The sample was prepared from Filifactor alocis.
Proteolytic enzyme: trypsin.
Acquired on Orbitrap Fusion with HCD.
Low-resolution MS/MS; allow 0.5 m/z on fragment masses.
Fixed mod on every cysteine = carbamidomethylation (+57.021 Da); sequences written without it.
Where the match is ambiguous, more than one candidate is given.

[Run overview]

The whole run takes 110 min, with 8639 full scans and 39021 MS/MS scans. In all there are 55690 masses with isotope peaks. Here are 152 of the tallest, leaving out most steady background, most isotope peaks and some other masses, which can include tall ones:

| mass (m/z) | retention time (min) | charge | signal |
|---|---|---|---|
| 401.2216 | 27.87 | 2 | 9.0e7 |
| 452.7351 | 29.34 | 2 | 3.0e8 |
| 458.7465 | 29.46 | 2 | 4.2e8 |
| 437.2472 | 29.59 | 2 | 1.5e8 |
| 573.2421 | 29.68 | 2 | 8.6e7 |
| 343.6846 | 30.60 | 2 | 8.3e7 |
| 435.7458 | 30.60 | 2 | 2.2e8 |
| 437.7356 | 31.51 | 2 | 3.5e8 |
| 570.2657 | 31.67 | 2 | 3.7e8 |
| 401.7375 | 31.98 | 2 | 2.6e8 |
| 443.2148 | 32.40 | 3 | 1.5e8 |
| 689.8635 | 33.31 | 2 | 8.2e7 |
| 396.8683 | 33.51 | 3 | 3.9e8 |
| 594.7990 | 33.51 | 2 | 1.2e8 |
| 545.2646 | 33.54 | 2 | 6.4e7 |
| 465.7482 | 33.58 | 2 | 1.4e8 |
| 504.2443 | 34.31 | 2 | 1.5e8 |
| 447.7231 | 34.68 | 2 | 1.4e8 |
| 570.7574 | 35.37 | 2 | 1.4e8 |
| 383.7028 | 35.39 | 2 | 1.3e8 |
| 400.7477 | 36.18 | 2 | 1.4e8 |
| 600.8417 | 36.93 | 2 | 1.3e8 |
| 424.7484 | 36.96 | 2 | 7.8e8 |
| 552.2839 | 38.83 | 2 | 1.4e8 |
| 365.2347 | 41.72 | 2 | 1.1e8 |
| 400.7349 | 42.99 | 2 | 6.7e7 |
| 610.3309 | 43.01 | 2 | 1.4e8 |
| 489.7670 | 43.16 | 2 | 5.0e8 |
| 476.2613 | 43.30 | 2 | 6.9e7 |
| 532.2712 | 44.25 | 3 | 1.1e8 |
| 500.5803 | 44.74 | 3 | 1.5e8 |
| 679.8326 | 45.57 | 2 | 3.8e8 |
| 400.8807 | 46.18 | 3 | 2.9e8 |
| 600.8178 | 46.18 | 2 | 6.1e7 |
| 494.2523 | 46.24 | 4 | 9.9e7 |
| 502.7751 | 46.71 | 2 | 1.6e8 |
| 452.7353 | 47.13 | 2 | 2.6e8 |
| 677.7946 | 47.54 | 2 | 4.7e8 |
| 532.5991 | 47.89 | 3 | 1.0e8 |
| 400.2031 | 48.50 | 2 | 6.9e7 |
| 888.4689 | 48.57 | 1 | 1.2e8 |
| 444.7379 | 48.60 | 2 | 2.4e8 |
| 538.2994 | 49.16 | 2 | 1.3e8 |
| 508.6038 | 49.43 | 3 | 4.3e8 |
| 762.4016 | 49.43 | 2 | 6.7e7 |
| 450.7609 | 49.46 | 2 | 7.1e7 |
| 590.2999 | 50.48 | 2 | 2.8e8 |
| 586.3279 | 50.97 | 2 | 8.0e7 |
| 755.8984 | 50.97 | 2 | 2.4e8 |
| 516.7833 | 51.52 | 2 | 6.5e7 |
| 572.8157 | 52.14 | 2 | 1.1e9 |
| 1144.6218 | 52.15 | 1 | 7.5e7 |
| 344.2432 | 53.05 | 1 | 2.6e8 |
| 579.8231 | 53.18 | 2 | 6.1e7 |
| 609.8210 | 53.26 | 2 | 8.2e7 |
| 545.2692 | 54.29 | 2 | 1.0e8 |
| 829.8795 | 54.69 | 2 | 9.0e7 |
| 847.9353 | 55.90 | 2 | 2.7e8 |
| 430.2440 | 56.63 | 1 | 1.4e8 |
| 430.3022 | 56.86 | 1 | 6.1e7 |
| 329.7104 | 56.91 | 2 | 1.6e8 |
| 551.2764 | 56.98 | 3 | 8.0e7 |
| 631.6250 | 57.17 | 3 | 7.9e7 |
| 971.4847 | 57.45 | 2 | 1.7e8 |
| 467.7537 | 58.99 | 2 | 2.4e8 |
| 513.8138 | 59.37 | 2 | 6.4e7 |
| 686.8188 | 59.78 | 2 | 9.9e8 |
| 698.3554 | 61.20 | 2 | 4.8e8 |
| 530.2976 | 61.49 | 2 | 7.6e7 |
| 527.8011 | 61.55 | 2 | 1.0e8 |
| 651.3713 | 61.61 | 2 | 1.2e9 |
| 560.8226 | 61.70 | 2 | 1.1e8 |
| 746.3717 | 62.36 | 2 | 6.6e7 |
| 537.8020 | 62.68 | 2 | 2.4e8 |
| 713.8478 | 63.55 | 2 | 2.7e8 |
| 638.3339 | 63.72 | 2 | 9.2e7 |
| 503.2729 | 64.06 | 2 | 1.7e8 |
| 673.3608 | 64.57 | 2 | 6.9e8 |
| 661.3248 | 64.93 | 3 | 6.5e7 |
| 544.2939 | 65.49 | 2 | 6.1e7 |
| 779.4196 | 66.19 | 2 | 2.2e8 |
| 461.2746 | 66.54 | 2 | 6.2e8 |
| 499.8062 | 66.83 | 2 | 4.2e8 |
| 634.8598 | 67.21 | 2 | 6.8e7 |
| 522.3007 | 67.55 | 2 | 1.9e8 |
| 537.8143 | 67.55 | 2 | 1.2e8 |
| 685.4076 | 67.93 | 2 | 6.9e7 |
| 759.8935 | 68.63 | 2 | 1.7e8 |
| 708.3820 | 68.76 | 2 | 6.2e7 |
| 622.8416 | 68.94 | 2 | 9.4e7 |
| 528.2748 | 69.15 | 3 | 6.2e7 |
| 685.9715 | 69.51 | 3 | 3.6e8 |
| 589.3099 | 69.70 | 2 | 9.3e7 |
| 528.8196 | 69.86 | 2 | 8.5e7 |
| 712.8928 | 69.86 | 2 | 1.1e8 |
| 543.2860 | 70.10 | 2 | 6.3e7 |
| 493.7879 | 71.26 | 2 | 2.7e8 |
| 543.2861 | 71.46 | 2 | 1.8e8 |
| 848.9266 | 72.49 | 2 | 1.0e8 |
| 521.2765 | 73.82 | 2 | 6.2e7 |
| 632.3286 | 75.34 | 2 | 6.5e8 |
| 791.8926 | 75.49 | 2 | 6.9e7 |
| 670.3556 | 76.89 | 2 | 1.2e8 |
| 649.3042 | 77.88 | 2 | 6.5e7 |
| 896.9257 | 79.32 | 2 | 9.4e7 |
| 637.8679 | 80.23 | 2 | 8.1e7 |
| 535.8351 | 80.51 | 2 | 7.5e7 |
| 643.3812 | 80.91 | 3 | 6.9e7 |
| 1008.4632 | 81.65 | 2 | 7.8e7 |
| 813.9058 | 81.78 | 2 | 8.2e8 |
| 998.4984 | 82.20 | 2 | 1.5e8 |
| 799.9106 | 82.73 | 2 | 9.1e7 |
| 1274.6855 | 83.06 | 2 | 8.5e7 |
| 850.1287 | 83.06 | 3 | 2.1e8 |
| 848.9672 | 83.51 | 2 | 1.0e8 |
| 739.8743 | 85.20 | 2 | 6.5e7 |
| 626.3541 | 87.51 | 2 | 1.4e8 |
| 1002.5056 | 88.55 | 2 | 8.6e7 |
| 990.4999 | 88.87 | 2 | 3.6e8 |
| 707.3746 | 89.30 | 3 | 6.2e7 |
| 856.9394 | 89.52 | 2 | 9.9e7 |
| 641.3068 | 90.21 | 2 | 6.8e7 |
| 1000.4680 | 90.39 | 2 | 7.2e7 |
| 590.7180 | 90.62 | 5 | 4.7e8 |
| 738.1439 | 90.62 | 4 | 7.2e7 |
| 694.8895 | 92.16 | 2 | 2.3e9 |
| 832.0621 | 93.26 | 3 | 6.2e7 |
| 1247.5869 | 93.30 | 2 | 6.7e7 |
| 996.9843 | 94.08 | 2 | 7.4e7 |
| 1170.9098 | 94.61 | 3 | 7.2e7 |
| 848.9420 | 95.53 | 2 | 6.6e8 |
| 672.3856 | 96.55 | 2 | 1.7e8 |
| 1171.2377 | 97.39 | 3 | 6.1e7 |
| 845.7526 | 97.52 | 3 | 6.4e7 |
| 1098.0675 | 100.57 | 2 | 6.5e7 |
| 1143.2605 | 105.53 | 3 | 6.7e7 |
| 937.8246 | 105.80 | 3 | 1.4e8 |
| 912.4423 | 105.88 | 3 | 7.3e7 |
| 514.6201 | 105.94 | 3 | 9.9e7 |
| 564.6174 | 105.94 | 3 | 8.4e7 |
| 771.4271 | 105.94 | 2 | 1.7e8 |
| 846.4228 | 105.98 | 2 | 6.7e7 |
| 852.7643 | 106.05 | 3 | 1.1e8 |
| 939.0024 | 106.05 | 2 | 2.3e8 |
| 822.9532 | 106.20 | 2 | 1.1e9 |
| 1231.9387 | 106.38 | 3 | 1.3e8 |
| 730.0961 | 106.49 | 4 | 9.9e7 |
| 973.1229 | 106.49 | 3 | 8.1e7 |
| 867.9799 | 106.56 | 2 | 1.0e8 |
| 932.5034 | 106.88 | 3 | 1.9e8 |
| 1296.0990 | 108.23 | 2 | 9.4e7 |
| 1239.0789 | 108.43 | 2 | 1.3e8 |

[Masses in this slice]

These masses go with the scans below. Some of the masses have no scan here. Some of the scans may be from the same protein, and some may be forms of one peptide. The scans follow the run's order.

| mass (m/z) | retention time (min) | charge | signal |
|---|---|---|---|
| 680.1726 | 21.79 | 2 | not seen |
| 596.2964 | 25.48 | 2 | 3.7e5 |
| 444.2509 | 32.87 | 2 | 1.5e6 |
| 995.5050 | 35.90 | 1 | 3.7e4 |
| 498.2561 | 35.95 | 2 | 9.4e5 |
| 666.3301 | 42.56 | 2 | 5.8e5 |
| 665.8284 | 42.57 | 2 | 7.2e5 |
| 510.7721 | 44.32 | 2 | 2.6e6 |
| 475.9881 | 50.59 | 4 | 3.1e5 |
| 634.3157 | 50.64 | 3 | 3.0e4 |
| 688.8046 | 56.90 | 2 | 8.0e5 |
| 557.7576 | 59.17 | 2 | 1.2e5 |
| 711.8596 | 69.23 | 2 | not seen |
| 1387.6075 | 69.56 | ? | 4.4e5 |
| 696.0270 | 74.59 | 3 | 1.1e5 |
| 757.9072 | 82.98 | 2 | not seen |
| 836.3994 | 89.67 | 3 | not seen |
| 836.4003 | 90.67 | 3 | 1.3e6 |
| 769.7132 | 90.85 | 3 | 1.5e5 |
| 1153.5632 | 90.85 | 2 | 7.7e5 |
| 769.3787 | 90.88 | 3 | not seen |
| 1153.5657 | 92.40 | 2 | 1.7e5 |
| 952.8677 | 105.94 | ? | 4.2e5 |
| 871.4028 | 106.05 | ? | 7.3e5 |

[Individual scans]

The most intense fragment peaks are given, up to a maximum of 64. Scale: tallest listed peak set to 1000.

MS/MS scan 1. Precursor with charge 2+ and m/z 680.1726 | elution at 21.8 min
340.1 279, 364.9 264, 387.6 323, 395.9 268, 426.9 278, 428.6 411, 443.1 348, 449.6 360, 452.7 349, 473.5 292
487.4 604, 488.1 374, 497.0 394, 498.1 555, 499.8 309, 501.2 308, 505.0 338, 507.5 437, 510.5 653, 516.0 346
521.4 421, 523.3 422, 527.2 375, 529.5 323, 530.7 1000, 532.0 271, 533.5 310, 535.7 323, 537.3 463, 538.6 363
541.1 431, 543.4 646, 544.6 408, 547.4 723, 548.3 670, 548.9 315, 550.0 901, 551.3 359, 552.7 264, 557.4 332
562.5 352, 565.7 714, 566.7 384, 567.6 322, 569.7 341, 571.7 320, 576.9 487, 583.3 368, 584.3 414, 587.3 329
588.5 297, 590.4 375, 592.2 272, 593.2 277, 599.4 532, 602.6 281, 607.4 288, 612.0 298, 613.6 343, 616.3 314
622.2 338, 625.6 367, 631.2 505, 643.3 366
Labelled peaks: none made
Sequence: none found

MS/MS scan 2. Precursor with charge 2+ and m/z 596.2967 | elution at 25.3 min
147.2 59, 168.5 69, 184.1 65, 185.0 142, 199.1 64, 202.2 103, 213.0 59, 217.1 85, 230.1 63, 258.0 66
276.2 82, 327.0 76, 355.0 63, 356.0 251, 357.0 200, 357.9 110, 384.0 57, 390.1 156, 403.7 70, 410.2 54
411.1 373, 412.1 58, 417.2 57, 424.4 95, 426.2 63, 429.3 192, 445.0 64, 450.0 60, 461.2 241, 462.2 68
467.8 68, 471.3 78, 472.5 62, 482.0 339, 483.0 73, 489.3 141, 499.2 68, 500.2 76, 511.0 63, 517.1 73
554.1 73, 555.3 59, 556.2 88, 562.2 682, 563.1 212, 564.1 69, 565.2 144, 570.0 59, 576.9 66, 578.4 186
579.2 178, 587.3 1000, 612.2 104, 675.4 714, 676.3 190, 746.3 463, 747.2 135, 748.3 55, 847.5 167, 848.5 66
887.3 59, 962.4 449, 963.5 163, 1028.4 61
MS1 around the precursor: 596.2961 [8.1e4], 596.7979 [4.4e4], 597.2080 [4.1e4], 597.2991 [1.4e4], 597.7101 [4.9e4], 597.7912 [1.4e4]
Labelled peaks:
y(1) +K: 147.2
y(2) +E: 276.2
y(3) +N: 390.1
y(4) +A: 461.2
y(5) +T: 562.2
y(6) +L: 675.4
y(7) +A: 746.3
y(8) +T: 847.5
y(8)²⁺: 424.4
y(9) +D: 962.4
y(9)²⁺: 482.0
b(2) +QT: 230.1
b(5) +DTA: 517.1
y(2)-H2O: 258.0
b(2)-NH3: 213.0
b(4)-NH3: 429.3
b(5)-H2O: 499.2
b(5)-NH3: 500.2
b(6)-H2O: 612.2
b(10)-NH3: 1028.4
a(2): 202.2
prec-H2O²⁺: 587.3
y(4)+i: 462.2
y(5)+i: 563.1
y(6)+i: 676.3
y(7)+i: 747.2
y(8)+i: 848.5
y(9)+i: 963.5
Sequence: QTDTALTANEK
Probability: 0.99
From: Uncharacterized protein (HMPREF0389_00774, D6GPZ9)

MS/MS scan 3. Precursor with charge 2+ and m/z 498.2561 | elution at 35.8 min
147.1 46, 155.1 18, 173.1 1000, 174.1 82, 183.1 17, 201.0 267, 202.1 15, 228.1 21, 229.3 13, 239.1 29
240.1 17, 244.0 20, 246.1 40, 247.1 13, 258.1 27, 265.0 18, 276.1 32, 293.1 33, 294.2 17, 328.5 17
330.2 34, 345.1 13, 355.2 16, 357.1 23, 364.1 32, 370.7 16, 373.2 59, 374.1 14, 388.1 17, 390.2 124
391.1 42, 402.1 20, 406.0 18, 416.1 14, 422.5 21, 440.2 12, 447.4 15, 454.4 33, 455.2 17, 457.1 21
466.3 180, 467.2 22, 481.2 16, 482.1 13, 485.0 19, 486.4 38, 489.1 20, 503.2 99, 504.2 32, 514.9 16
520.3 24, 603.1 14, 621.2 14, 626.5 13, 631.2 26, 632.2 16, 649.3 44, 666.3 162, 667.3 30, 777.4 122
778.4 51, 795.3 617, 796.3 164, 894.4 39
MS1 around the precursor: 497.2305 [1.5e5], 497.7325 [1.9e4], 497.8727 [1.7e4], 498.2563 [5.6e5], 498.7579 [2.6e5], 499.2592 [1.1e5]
Labelled peaks:
y(1) +K: 147.1
y(2) +E: 276.1
y(3) +N: 390.2
y(4) +L: 503.2
y(5) +Y: 666.3
y(6) +E: 795.3
y(7) +V: 894.4
b(2) +TV: 201.0
b(3) +E: 330.2
y(2)-H2O: 258.1
y(3)-NH3: 373.2
y(5)-NH3: 649.3
y(6)-H2O: 777.4
a(2): 173.1
y(3)-NH3+i: 374.1
y(3)+i: 391.1
y(4)+i: 504.2
y(5)+i: 667.3
y(6)+i: 796.3
Sequence: TVEYLNEK
Probability: 0.99
From: Uncharacterized protein (HMPREF0389_00774, D6GPZ9)

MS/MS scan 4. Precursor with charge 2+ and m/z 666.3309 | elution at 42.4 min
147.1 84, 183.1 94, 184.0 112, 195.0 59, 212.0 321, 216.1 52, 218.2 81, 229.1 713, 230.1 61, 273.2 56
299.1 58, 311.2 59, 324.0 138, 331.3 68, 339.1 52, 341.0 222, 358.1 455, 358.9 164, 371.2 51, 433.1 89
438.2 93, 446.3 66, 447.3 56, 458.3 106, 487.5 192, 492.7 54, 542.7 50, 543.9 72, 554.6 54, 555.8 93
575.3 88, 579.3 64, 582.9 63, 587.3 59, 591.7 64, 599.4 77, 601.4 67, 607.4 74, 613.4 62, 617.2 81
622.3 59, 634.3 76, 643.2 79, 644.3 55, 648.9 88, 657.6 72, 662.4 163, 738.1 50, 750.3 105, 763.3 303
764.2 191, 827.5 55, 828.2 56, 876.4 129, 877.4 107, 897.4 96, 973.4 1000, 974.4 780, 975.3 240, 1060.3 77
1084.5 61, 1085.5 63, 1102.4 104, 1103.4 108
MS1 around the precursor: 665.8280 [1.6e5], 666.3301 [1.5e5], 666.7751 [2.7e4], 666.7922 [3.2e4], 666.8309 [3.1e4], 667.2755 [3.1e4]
Labelled peaks:
y(1) +K: 147.1
y(2) +A: 218.2
y(3) +I: 331.3
y(4) +D: 446.3
y(5) +E: 575.3
y(6) +S: 662.4
y(7) +T: 763.3
y(8) +I: 876.4
y(9) +P: 973.4
y(9)²⁺: 487.5
y(10) +E: 1102.4
b(2) +NN: 229.1
b(3) +E: 358.1
y(10)-H2O: 1084.5
b(2)-NH3: 212.0
b(3)-NH3: 341.0
b(4)-NH3: 438.2
y(7)+i: 764.2
y(9)+i: 974.4
Sequence: NNEPITSEDIAK as its M+1 isotope
Probability: 0.99
From: HTH domain protein (HMPREF0389_00682, D6GPQ9)

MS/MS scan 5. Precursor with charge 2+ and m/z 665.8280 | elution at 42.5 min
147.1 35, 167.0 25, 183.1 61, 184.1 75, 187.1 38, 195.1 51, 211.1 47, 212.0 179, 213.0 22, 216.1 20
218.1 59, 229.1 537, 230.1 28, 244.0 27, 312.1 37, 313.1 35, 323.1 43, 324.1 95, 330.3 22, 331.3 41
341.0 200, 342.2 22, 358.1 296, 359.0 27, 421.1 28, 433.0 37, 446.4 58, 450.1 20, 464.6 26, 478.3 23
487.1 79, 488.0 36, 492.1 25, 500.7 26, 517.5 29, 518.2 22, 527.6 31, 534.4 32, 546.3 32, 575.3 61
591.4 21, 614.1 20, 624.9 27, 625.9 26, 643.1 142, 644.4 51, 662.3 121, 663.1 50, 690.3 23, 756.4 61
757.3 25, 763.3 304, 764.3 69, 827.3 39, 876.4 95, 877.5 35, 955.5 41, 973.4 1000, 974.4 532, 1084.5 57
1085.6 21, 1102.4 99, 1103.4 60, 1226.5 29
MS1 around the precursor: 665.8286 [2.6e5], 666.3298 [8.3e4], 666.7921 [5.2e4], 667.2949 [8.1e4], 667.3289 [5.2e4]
Labelled peaks:
y(1) +K: 147.1
y(2) +A: 218.1
y(3) +I: 331.3
y(5) +ED: 575.3
y(6) +S: 662.3
y(7) +T: 763.3
y(8) +I: 876.4
y(9) +P: 973.4
y(10) +E: 1102.4
b(2) +NN: 229.1
b(3) +E: 358.1
b(7): 756.4
y(9)-H2O: 955.5
y(10)-H2O: 1084.5
b(2)-H2O: 211.1
b(2)-NH3: 212.0
b(3)-NH3: 341.0
b(3)+i: 359.0
y(6)+i: 663.1
b(7)+i: 757.3
y(7)+i: 764.3
y(8)+i: 877.5
y(9)+i: 974.4
y(10)+i: 1103.4
Sequence: NNEPITSEDIAK
Probability: 0.99
From: HTH domain protein (HMPREF0389_00682, D6GPQ9)

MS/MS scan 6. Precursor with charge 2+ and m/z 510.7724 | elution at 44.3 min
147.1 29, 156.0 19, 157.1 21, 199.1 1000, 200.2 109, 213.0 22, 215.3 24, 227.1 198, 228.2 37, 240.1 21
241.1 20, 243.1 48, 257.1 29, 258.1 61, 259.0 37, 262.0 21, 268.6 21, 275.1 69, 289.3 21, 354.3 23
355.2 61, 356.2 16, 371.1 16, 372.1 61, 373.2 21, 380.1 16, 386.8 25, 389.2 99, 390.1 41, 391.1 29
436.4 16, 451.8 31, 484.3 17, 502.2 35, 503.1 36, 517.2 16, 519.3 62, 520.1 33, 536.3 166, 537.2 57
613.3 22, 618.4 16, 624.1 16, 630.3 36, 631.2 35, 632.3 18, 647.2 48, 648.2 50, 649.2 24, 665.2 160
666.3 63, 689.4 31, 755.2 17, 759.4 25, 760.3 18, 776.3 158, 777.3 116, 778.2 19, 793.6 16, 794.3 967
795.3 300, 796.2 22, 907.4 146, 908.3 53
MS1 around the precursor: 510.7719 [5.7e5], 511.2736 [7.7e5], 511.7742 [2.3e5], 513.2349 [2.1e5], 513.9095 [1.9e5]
Labelled peaks:
y(1) +K: 147.1
y(2) +Q: 275.1
y(3) +N: 389.2
y(4) +F: 536.3
y(4)²⁺: 268.6
y(5) +E: 665.2
y(6) +E: 794.3
y(7) +I: 907.4
b(2) +LI: 227.1
y(2)-H2O: 257.1
y(2)-NH3: 258.1
y(3)-H2O: 371.1
y(3)-NH3: 372.1
y(4)-NH3: 519.3
y(5)-H2O: 647.2
y(5)-NH3: 648.2
y(6)-H2O: 776.3
a(2): 199.1
y(3)-NH3+i: 373.2
y(4)+i: 537.2
y(5)-NH3+i: 649.2
y(5)+i: 666.3
y(6)+i: 795.3
y(7)+i: 908.3
Sequence: LIEEFNQK
Probability: 0.98
From: Uncharacterized protein (HMPREF0389_00774, D6GPZ9)

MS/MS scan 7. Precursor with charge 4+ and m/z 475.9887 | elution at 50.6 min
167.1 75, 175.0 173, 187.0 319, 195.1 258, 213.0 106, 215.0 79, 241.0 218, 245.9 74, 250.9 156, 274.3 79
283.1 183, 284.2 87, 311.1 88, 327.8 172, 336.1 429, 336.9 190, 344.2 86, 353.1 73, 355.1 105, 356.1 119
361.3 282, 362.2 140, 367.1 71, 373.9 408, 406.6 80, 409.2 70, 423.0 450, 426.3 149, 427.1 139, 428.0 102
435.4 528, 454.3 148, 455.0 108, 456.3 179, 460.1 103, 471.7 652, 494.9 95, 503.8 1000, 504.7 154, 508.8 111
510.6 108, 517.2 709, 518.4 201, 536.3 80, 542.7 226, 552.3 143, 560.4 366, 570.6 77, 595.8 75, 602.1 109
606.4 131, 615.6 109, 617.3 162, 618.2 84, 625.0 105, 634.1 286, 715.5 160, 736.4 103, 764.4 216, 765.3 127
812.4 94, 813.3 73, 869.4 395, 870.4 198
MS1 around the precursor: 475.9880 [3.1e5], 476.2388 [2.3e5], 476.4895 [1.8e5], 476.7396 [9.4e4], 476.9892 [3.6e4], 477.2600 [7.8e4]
Labelled peaks:
y(1) +R: 175.0
y(2) +V: 274.3
y(3) +S: 361.3
y(4) +V: 460.1
y(5) +G: 517.2
y(6)²⁺ +H: 327.8
y(8) +SA: 812.4
y(8)²⁺: 406.6
y(9) +G: 869.4
y(9)²⁺: 435.4
y(10)²⁺ +H: 503.8
y(10)³⁺: 336.1
y(11)²⁺ +L: 560.4
y(11)³⁺: 373.9
y(12)²⁺ +F: 634.1
y(12)³⁺: 423.0
y(13)²⁺ +Y: 715.5
b(2)-NH3: 241.0
b(3)-H2O: 355.1
b(3)-NH3: 356.1
b(5)-H2O: 617.3
b(9)-H2O²⁺: 536.3
prec-H2O⁴⁺: 471.7
y(5)+i: 518.4
b(5)-H2O+i: 618.2
y(9)+i: 870.4
Sequence: QEDVYFLHGSAHGVSVR
Probability: 0.99
From: Uncharacterized protein (HMPREF0389_00774, D6GPZ9)

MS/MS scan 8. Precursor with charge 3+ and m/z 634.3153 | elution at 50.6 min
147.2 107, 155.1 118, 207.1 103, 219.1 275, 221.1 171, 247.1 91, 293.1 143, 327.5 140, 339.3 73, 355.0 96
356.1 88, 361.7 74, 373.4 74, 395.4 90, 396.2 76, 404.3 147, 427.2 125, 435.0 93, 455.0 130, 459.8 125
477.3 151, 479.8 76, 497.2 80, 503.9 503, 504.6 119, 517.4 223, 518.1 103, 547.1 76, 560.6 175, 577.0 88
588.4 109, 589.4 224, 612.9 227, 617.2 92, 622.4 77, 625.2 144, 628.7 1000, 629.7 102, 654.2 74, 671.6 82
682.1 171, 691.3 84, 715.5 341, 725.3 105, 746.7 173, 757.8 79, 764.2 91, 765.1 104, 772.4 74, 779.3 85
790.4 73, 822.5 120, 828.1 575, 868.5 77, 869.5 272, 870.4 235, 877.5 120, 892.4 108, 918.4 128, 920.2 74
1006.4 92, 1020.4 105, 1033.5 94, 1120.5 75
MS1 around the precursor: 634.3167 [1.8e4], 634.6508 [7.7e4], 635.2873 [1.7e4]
The same neutral mass as scan 7, in a different charge state and at about the same time. The peaks in common include scan 7's y(5), y(9), y(10)²⁺, y(11)²⁺ and y(13)²⁺.
Labelled peaks:
y(5): 517.4
y(6) +H: 654.2
y(7) +A: 725.3
y(9) +GS: 869.5
y(10) +H: 1006.4
y(10)²⁺: 503.9
y(11)²⁺ +L: 560.6
y(13)²⁺ +YF: 715.5
y(14)²⁺ +V: 765.1
y(15)²⁺ +D: 822.5
b(3) +QED: 373.4
b(5)-H2O: 617.2
b(7)-H2O: 877.5
prec-H2O³⁺: 628.7
Sequence: QEDVYFLHGSAHGVSVR
Probability: 0.99
From: Uncharacterized protein (HMPREF0389_00774, D6GPZ9)

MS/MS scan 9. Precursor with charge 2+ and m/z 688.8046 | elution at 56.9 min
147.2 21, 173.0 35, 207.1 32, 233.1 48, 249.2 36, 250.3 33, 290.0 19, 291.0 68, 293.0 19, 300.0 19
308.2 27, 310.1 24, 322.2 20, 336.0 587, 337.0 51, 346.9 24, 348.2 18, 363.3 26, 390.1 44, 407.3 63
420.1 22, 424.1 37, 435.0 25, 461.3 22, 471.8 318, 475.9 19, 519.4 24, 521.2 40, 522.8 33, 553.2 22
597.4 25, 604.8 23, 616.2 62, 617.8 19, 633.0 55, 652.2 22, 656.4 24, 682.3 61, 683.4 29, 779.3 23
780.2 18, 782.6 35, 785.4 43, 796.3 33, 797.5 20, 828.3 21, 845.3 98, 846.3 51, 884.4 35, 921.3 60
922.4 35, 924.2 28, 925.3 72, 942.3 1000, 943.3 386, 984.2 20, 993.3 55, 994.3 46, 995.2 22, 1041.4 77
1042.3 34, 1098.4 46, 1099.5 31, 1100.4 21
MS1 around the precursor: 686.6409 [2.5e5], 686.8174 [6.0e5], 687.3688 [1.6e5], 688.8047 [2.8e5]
Labelled peaks:
y(2) +YK: 310.1
y(3) +N: 424.1
y(4) +E: 553.2
y(5) +E: 682.3
y(6) +Y: 845.3
y(7) +P: 942.3
y(7)²⁺: 471.8
y(8) +V: 1041.4
y(8)²⁺: 521.2
b(2) +DG: 173.0
b(3) +Y: 336.0
b(4) +V: 435.0
y(6)-NH3: 828.3
y(5)+i: 683.4
y(6)+i: 846.3
y(7)+i: 943.3
y(8)+i: 1042.3
Sequence: DGYVPYEENYK
Probability: 0.99
From: Uncharacterized protein (HMPREF0389_00774, D6GPZ9)

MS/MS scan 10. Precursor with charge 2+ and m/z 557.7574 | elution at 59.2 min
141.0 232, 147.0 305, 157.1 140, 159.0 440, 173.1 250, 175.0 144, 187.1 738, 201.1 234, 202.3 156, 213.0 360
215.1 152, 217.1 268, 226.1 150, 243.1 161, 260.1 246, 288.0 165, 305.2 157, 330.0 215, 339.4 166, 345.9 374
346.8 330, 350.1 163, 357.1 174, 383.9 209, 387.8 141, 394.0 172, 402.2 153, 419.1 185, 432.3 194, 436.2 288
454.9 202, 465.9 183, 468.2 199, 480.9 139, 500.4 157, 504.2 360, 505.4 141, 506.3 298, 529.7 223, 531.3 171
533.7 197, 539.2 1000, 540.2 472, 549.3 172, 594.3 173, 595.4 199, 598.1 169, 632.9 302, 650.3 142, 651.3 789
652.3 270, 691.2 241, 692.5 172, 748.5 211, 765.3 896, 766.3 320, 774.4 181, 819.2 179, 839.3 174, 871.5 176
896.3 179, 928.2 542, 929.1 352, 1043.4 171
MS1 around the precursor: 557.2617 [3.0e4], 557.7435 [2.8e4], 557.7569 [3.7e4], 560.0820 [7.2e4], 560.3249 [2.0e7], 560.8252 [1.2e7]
Labelled peaks:
y(1) +K: 147.0
y(2) +L: 260.1
y(4) +DE: 504.2
y(5) +F: 651.3
y(6) +N: 765.3
y(7) +Y: 928.2
y(8) +D: 1043.4
b(2) +AD: 187.1
b(3) +Y: 350.1
y(2)-NH3: 243.1
a(2): 159.0
y(4)+i: 505.4
y(5)+i: 652.3
y(6)+i: 766.3
y(7)+i: 929.1
Sequence: ADYNFDELK
Probability: 0.99
From: Flavodoxin-like domain-containing protein (HMPREF0389_00875, D6GQA0)

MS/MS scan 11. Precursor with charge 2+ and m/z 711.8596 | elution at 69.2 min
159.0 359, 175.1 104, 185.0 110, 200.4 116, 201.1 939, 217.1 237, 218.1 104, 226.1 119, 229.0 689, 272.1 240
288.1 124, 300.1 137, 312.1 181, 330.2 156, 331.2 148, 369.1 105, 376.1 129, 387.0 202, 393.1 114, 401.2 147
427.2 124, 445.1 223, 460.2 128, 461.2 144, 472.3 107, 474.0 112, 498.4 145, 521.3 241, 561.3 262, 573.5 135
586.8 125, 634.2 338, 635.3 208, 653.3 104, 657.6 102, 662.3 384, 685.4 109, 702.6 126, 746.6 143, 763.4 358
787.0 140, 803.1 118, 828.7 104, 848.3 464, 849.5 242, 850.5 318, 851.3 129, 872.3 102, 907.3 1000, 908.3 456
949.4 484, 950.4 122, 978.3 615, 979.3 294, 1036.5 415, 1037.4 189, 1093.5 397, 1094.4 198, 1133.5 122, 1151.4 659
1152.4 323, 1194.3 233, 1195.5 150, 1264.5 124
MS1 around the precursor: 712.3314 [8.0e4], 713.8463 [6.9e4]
Labelled peaks:
y(2) +AK: 218.1
y(3) +I: 331.2
y(4) +E: 460.2
y(5) +T: 561.3
y(6) +T: 662.3
y(7) +W: 848.3
y(8) +T: 949.4
y(9) +S: 1036.5
y(10) +D: 1151.4
y(11) +L: 1264.5
b(3) +SAL: 272.1
b(4) +D: 387.0
y(10)-H2O: 1133.5
b(4)-H2O: 369.1
y(7)+i: 849.5
y(8)+i: 950.4
y(9)+i: 1037.4
y(10)+i: 1152.4
Sequence: SALDSTWTTEIAK
Probability: 0.99
From: O-methyltransferase domain protein (HMPREF0389_00911, D6GQD6)

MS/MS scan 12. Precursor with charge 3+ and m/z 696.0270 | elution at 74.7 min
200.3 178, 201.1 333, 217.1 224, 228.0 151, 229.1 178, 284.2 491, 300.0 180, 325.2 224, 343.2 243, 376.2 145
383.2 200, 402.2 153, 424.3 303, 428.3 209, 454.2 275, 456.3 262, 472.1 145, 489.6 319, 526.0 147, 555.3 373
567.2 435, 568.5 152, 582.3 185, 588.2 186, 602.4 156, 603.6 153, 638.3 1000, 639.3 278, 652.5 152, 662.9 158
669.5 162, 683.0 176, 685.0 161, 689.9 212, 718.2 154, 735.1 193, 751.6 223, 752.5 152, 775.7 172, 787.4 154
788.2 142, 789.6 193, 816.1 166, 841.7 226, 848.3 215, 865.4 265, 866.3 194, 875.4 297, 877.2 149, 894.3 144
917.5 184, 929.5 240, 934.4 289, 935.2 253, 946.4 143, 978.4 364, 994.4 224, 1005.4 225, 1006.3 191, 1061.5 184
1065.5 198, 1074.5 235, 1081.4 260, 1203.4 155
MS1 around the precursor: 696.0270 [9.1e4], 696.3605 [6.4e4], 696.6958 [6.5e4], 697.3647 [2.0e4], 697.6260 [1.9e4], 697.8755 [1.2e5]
Labelled peaks:
y(2) +HK: 284.2
y(3) +V: 383.2
y(4) +A: 454.2
y(5) +L: 567.2
y(6) +A: 638.3
y(7)²⁺ +I: 376.2
y(8) +N: 865.4
y(9) +E: 994.4
y(10) +S: 1081.4
y(13)²⁺ +SEA: 685.0
y(15)²⁺ +VY: 816.1
y(17)²⁺ +NI: 929.5
y(18)²⁺ +P: 978.4
y(18)³⁺: 652.5
b(2) +MP: 229.1
b(3) +N: 343.2
b(4) +I: 456.3
b(5) +V: 555.3
b(6) +Y: 718.2
b(8) +SE: 934.4
b(9) +A: 1005.4
b(3)-H2O: 325.2
b(10)-H2O: 1074.5
b(11)-H2O²⁺: 602.4
a(2): 201.1
y(7) or b(14)-H2O²⁺: 751.6
y(6)+i: 639.3
Sequence: MPNIVYSEASENIALAVHK
Probability: 0.99
From: HTH domain protein (HMPREF0389_00682, D6GPQ9)

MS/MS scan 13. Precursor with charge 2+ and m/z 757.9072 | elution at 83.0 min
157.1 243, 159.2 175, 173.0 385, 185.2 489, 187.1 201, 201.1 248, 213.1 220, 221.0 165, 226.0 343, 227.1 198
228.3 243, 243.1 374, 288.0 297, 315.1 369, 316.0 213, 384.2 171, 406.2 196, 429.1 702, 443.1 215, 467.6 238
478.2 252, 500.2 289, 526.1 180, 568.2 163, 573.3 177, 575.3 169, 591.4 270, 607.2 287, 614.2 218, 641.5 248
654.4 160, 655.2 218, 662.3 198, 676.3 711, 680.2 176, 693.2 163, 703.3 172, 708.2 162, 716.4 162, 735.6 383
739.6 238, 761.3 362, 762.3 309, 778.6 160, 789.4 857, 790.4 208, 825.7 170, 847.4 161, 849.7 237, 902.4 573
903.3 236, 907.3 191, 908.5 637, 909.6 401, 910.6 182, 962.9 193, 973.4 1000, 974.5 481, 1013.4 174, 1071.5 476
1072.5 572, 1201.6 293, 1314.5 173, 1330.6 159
Labelled peaks:
y(5): 575.3
y(6) +T: 676.3
y(7) +I: 789.4
y(8) +L: 902.4
y(9) +A: 973.4
y(11) +DI: 1201.6
y(12) +E: 1330.6
b(2) +LA: 185.2
b(4) +ED: 429.1
a(2) or y(1)-H2O: 157.1
y(7)+i: 790.4
y(8)+i: 903.3
y(9)+i: 974.5
Sequence: LAEDIALITDGDLR
Probability: 0.99
From: Flavodoxin-like domain-containing protein (HMPREF0389_00875, D6GQA0)

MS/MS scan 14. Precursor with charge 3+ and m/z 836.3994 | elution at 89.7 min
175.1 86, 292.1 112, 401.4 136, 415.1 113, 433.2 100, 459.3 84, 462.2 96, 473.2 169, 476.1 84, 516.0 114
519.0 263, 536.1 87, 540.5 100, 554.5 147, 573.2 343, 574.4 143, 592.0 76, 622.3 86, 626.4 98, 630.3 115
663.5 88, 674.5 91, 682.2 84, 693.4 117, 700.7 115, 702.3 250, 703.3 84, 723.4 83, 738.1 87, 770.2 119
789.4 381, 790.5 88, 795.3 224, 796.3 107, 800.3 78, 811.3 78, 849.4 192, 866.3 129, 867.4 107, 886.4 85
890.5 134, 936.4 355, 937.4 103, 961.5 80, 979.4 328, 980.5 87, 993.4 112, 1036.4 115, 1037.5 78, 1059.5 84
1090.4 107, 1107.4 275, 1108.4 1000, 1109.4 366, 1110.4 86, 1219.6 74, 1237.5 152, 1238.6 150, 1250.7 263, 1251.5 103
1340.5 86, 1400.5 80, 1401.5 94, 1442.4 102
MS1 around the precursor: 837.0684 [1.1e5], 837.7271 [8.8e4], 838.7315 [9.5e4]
Labelled peaks:
y(1) +R: 175.1
y(5): 573.2
y(6) +E: 702.3
y(7) +S: 789.4
y(8) +F: 936.4
y(9) +G: 993.4
y(10) +D: 1108.4
y(11) +E: 1237.5
y(12) +Y: 1400.5
b(6): 682.2
b(7) +I: 795.3
b(8) +A: 866.3
b(9) +I: 979.4
b(10) +G: 1036.4
b(10)²⁺: 519.0
b(11) +A: 1107.4
b(11)²⁺: 554.5
y(11)-H2O: 1219.6
b(8)-NH3: 849.4
y(12)²⁺ or b(13)²⁺: 700.7
y(5)+i: 574.4
y(6)+i: 703.3
y(7)+i: 790.5
b(7)+i: 796.3
y(8)+i: 937.4
b(9)+i: 980.5
b(10)+i: 1037.5
y(10)+i: 1109.4
Sequence: APDFNHIAIGAYEDGFSEGDLLR
Probability: 0.99
From: Uncharacterized protein (HMPREF0389_00774, D6GPZ9)

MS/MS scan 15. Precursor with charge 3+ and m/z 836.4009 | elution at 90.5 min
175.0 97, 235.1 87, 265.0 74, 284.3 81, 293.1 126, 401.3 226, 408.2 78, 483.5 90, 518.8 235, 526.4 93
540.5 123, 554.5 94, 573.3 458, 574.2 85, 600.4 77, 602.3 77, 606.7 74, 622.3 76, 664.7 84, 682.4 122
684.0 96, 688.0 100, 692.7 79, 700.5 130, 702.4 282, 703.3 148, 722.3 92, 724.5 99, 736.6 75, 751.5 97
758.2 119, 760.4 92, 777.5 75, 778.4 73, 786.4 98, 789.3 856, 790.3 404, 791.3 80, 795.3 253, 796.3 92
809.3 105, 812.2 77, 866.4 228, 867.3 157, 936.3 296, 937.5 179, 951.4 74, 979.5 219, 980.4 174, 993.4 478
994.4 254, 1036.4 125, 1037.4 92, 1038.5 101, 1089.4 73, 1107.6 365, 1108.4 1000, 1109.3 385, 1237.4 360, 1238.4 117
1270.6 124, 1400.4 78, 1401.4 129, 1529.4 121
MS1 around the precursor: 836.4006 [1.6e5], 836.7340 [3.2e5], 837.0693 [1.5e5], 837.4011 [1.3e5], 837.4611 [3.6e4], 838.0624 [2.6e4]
The same precursor as scan 14. The peaks in common include scan 14's y(1), y(5), y(6), y(7), y(8), y(9), y(10) and y(11).
Labelled peaks:
y(1) +R: 175.0
y(3) +LL: 401.3
y(5) +GD: 573.3
y(6) +E: 702.4
y(7) +S: 789.3
y(8) +F: 936.3
y(9) +G: 993.4
y(10) +D: 1108.4
y(11) +E: 1237.4
b(6): 682.4
b(7) +I: 795.3
b(8) +A: 866.4
b(9) +I: 979.5
b(10) +G: 1036.4
b(10)²⁺: 518.8
b(11) +A: 1107.6
b(11)²⁺: 554.5
b(12) +Y: 1270.6
b(14)²⁺ +ED: 758.2
b(15)²⁺ +G: 786.4
y(15)-H2O²⁺: 812.2
a(9): 951.4
b(13)²⁺ or y(12)²⁺: 700.5
y(5)+i: 574.2
y(6)+i: 703.3
y(7)+i: 790.3
b(7)+i: 796.3
b(8)+i: 867.3
y(8)+i: 937.5
b(9)+i: 980.4
y(9)+i: 994.4
b(10)+i: 1037.4
y(10)+i: 1109.3
y(11)+i: 1238.4
Sequence: APDFNHIAIGAYEDGFSEGDLLR
Probability: 0.99
From: Uncharacterized protein (HMPREF0389_00774, D6GPZ9)

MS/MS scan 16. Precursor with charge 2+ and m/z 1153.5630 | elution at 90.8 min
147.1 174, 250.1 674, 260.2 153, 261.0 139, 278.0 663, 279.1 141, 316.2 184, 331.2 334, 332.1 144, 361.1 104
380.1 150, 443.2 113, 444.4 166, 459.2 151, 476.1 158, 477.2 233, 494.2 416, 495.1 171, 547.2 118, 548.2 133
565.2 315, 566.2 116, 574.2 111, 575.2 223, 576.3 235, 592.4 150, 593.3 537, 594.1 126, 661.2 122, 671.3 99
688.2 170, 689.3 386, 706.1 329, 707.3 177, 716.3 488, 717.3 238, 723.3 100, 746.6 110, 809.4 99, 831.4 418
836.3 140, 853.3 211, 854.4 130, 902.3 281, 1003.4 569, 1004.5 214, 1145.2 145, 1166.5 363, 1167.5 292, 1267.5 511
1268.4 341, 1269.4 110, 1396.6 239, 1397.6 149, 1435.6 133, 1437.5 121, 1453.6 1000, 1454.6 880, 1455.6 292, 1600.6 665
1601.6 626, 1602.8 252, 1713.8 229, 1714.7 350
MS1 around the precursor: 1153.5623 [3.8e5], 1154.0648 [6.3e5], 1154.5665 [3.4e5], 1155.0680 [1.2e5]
Labelled peaks:
y(1) +K: 147.1
y(2) +I: 260.2
y(3) +A: 331.2
y(4) +I: 444.4
y(7) +GNT: 716.3
y(8) +D: 831.4
y(9) +A: 902.3
y(10) +T: 1003.4
y(11) +Y: 1166.5
y(12) +T: 1267.5
y(13) +E: 1396.6
y(14) +G: 1453.6
y(15) +F: 1600.6
y(16) +L: 1713.8
b(2) +NY: 278.0
b(4) +TD: 494.2
b(5) +V: 593.3
b(6) +L: 706.1
b(7) +F: 853.3
y(14)-H2O: 1435.6
b(3)-H2O: 361.1
b(4)-H2O: 476.1
b(4)-NH3: 477.2
b(5)-H2O: 575.2
b(5)-NH3: 576.3
b(6)-H2O: 688.2
b(6)-NH3: 689.3
b(7)-NH3: 836.3
a(2): 250.1
a(5): 565.2
b(4)+i: 495.1
b(5)+i: 594.1
b(6)+i: 707.3
y(7)+i: 717.3
b(7)+i: 854.4
y(10)+i: 1004.5
y(11)+i: 1167.5
y(12)+i: 1268.4
y(13)+i: 1397.6
y(14)+i: 1454.6
y(15)+i: 1601.6
Sequence: NYTDVLFGETYTADGNTIAIK
Probability: 0.99
From: Uncharacterized protein (HMPREF0389_00774, D6GPZ9)

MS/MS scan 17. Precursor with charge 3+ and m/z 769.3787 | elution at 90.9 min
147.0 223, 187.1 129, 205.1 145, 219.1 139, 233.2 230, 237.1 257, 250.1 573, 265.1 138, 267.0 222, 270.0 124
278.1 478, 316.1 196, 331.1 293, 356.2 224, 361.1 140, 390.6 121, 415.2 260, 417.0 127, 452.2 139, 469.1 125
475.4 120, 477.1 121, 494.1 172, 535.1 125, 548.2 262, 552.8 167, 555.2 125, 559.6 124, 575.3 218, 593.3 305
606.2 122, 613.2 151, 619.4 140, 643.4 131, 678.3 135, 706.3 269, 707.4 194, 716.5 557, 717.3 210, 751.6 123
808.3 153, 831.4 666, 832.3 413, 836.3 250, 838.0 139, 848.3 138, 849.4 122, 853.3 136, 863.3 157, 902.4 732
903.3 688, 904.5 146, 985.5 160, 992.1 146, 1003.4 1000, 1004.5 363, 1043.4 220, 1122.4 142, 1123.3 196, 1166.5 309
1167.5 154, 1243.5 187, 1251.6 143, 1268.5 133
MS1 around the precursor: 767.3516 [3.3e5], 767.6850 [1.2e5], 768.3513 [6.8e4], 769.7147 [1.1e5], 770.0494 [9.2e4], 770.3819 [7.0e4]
The same neutral mass as scan 16, in a different charge state and at about the same time. The peaks in common include scan 16's b(7), y(1), y(3), y(7), y(8), y(9), y(10) and y(11).
Labelled peaks:
y(1) +K: 147.0
y(3) +AI: 331.1
y(7): 716.5
y(8) +D: 831.4
y(9) +A: 902.4
y(10) +T: 1003.4
y(11) +Y: 1166.5
b(2) +NY: 278.1
b(4) +TD: 494.1
b(5) +V: 593.3
b(6) +L: 706.3
b(7) +F: 853.3
y(10)-H2O: 985.5
b(3)-H2O: 361.1
b(4)-NH3: 477.1
b(7)-NH3: 836.3
b(10)-H2O: 1122.4
b(11)-H2O²⁺: 643.4
a(2): 250.1
y(7)+i: 717.3
y(8)+i: 832.3
y(10)+i: 1004.5
y(11)+i: 1167.5
Sequence: NYTDVLFGETYTADGNTIAIK
Probability: 0.99
From: Uncharacterized protein (HMPREF0389_00774, D6GPZ9)

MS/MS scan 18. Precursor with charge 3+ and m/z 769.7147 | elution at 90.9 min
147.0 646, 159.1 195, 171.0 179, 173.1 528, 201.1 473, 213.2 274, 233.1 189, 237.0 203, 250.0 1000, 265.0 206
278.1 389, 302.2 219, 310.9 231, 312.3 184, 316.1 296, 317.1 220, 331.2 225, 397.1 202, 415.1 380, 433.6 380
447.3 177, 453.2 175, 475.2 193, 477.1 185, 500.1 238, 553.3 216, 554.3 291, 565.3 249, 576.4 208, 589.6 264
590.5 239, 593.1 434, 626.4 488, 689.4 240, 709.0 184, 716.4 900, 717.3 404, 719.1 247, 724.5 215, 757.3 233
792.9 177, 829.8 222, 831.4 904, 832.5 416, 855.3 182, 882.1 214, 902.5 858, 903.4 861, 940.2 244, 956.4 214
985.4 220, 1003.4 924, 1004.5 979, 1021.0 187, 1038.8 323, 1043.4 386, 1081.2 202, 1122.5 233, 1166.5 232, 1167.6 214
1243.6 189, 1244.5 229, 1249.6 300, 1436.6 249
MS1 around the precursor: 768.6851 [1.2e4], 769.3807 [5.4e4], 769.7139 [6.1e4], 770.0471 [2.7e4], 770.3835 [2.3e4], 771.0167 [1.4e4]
Labelled peaks:
y(1) +K: 147.0
y(3) +AI: 331.2
y(7): 716.4
y(8) +D: 831.4
y(9) +A: 902.5
y(10) +T: 1003.4
y(11) +Y: 1166.5
b(2) +NY: 278.1
b(5) +TDV: 593.1
y(14)-NH3: 1436.6
b(4)-NH3: 477.1
b(10)-H2O: 1122.5
a(2): 250.0
y(7)+i: 717.3
y(8)+i: 832.5
y(11)+i: 1167.6
Sequence: NYTDVLFGETYTADGNTIAIK as its M+1 isotope
Probability: 0.90
From: Uncharacterized protein (HMPREF0389_00774, D6GPZ9)

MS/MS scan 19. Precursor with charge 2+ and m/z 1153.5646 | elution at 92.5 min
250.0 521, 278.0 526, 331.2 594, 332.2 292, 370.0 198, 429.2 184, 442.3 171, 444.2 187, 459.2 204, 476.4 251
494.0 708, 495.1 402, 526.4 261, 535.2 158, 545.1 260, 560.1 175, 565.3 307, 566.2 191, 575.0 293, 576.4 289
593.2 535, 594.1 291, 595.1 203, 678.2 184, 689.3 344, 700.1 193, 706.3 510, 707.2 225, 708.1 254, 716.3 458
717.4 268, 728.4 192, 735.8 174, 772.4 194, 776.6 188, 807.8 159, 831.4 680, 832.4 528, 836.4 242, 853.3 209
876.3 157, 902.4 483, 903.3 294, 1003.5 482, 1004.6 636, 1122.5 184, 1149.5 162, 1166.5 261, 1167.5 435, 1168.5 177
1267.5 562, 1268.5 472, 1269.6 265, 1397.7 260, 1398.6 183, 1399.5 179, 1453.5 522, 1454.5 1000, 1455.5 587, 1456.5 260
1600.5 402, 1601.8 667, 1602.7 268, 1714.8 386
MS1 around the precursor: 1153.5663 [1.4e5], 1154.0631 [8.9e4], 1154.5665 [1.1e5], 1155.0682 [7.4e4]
The same neutral mass as scan 17, at another charge, but 2 min later. The peaks in common include that scan's b(6), b(7), y(3), y(7), y(8), y(9), y(10) and y(11).
Labelled peaks:
y(3) +AIK: 331.2
y(4) +I: 444.2
y(5) +T: 545.1
y(7) +GN: 716.3
y(8) +D: 831.4
y(9) +A: 902.4
y(10) +T: 1003.5
y(11) +Y: 1166.5
y(12) +T: 1267.5
y(14) +GE: 1453.5
y(15) +F: 1600.5
b(2) +NY: 278.0
b(4) +TD: 494.0
b(5) +V: 593.2
b(6) +L: 706.3
b(7) +F: 853.3
y(11)-NH3: 1149.5
b(5)-H2O: 575.0
b(6)-NH3: 689.3
b(7)-NH3: 836.4
b(10)-H2O: 1122.5
a(2): 250.0
a(6): 678.2
b(6)+i: 707.2
y(7)+i: 717.4
y(9)+i: 903.3
y(12)+i: 1268.5
Sequence: NYTDVLFGETYTADGNTIAIK
Probability: 0.99
From: Uncharacterized protein (HMPREF0389_00774, D6GPZ9)

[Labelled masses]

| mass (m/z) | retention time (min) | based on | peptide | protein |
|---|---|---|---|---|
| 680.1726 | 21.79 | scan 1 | unassigned | - |
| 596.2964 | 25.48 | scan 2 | QTDTALTANEK | Uncharacterized protein (D6GPZ9) |
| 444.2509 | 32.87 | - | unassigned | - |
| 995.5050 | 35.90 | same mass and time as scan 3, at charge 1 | TVEYLNEK | Uncharacterized protein (D6GPZ9) |
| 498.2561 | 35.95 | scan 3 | TVEYLNEK | Uncharacterized protein (D6GPZ9) |
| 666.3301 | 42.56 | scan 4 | NNEPITSEDIAK as its M+1 isotope | HTH domain protein (D6GPQ9) |
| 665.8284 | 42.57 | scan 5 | NNEPITSEDIAK | HTH domain protein (D6GPQ9) |
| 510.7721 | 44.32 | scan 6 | LIEEFNQK | Uncharacterized protein (D6GPZ9) |
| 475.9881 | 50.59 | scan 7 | QEDVYFLHGSAHGVSVR | Uncharacterized protein (D6GPZ9) |
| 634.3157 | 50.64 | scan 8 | QEDVYFLHGSAHGVSVR | Uncharacterized protein (D6GPZ9) |
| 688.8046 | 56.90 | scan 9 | DGYVPYEENYK | Uncharacterized protein (D6GPZ9) |
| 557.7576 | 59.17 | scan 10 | ADYNFDELK | Flavodoxin-like domain-containing protein (D6GQA0) |
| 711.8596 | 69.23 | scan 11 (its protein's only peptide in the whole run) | SALDSTWTTEIAK | O-methyltransferase domain protein (D6GQD6) (rests on one peptide) |
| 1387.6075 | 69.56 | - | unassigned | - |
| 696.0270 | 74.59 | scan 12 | MPNIVYSEASENIALAVHK | HTH domain protein (D6GPQ9) |
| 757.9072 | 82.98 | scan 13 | LAEDIALITDGDLR | Flavodoxin-like domain-containing protein (D6GQA0) |
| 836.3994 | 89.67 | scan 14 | APDFNHIAIGAYEDGFSEGDLLR | Uncharacterized protein (D6GPZ9) |
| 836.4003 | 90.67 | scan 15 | APDFNHIAIGAYEDGFSEGDLLR | Uncharacterized protein (D6GPZ9) |
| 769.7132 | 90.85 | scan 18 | NYTDVLFGETYTADGNTIAIK as its M+1 isotope | Uncharacterized protein (D6GPZ9) |
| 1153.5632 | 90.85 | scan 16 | NYTDVLFGETYTADGNTIAIK | Uncharacterized protein (D6GPZ9) |
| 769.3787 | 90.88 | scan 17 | NYTDVLFGETYTADGNTIAIK | Uncharacterized protein (D6GPZ9) |
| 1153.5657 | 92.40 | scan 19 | NYTDVLFGETYTADGNTIAIK | Uncharacterized protein (D6GPZ9) |
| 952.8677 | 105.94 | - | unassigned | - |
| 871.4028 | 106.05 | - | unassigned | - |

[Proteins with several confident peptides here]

- Scans 2, 3, 6, 7, 8, 9, 14, 15, 16, 17, 18 and 19: 7 peptides of Uncharacterized protein (HMPREF0389_00774, D6GPZ9). These scans cover residues 55-105, 110-128 and 133-161 of its 215 residues.
- Scans 4, 5 and 12: 2 peptides of HTH domain protein (HMPREF0389_00682, D6GPQ9). These scans cover residues 21-32 and 152-170 of its 213 residues.
- Scans 10 and 13: 2 peptides of Flavodoxin-like domain-containing protein (HMPREF0389_00875, D6GQA0). These scans cover residues 17-30 and 138-146 of its 153 residues.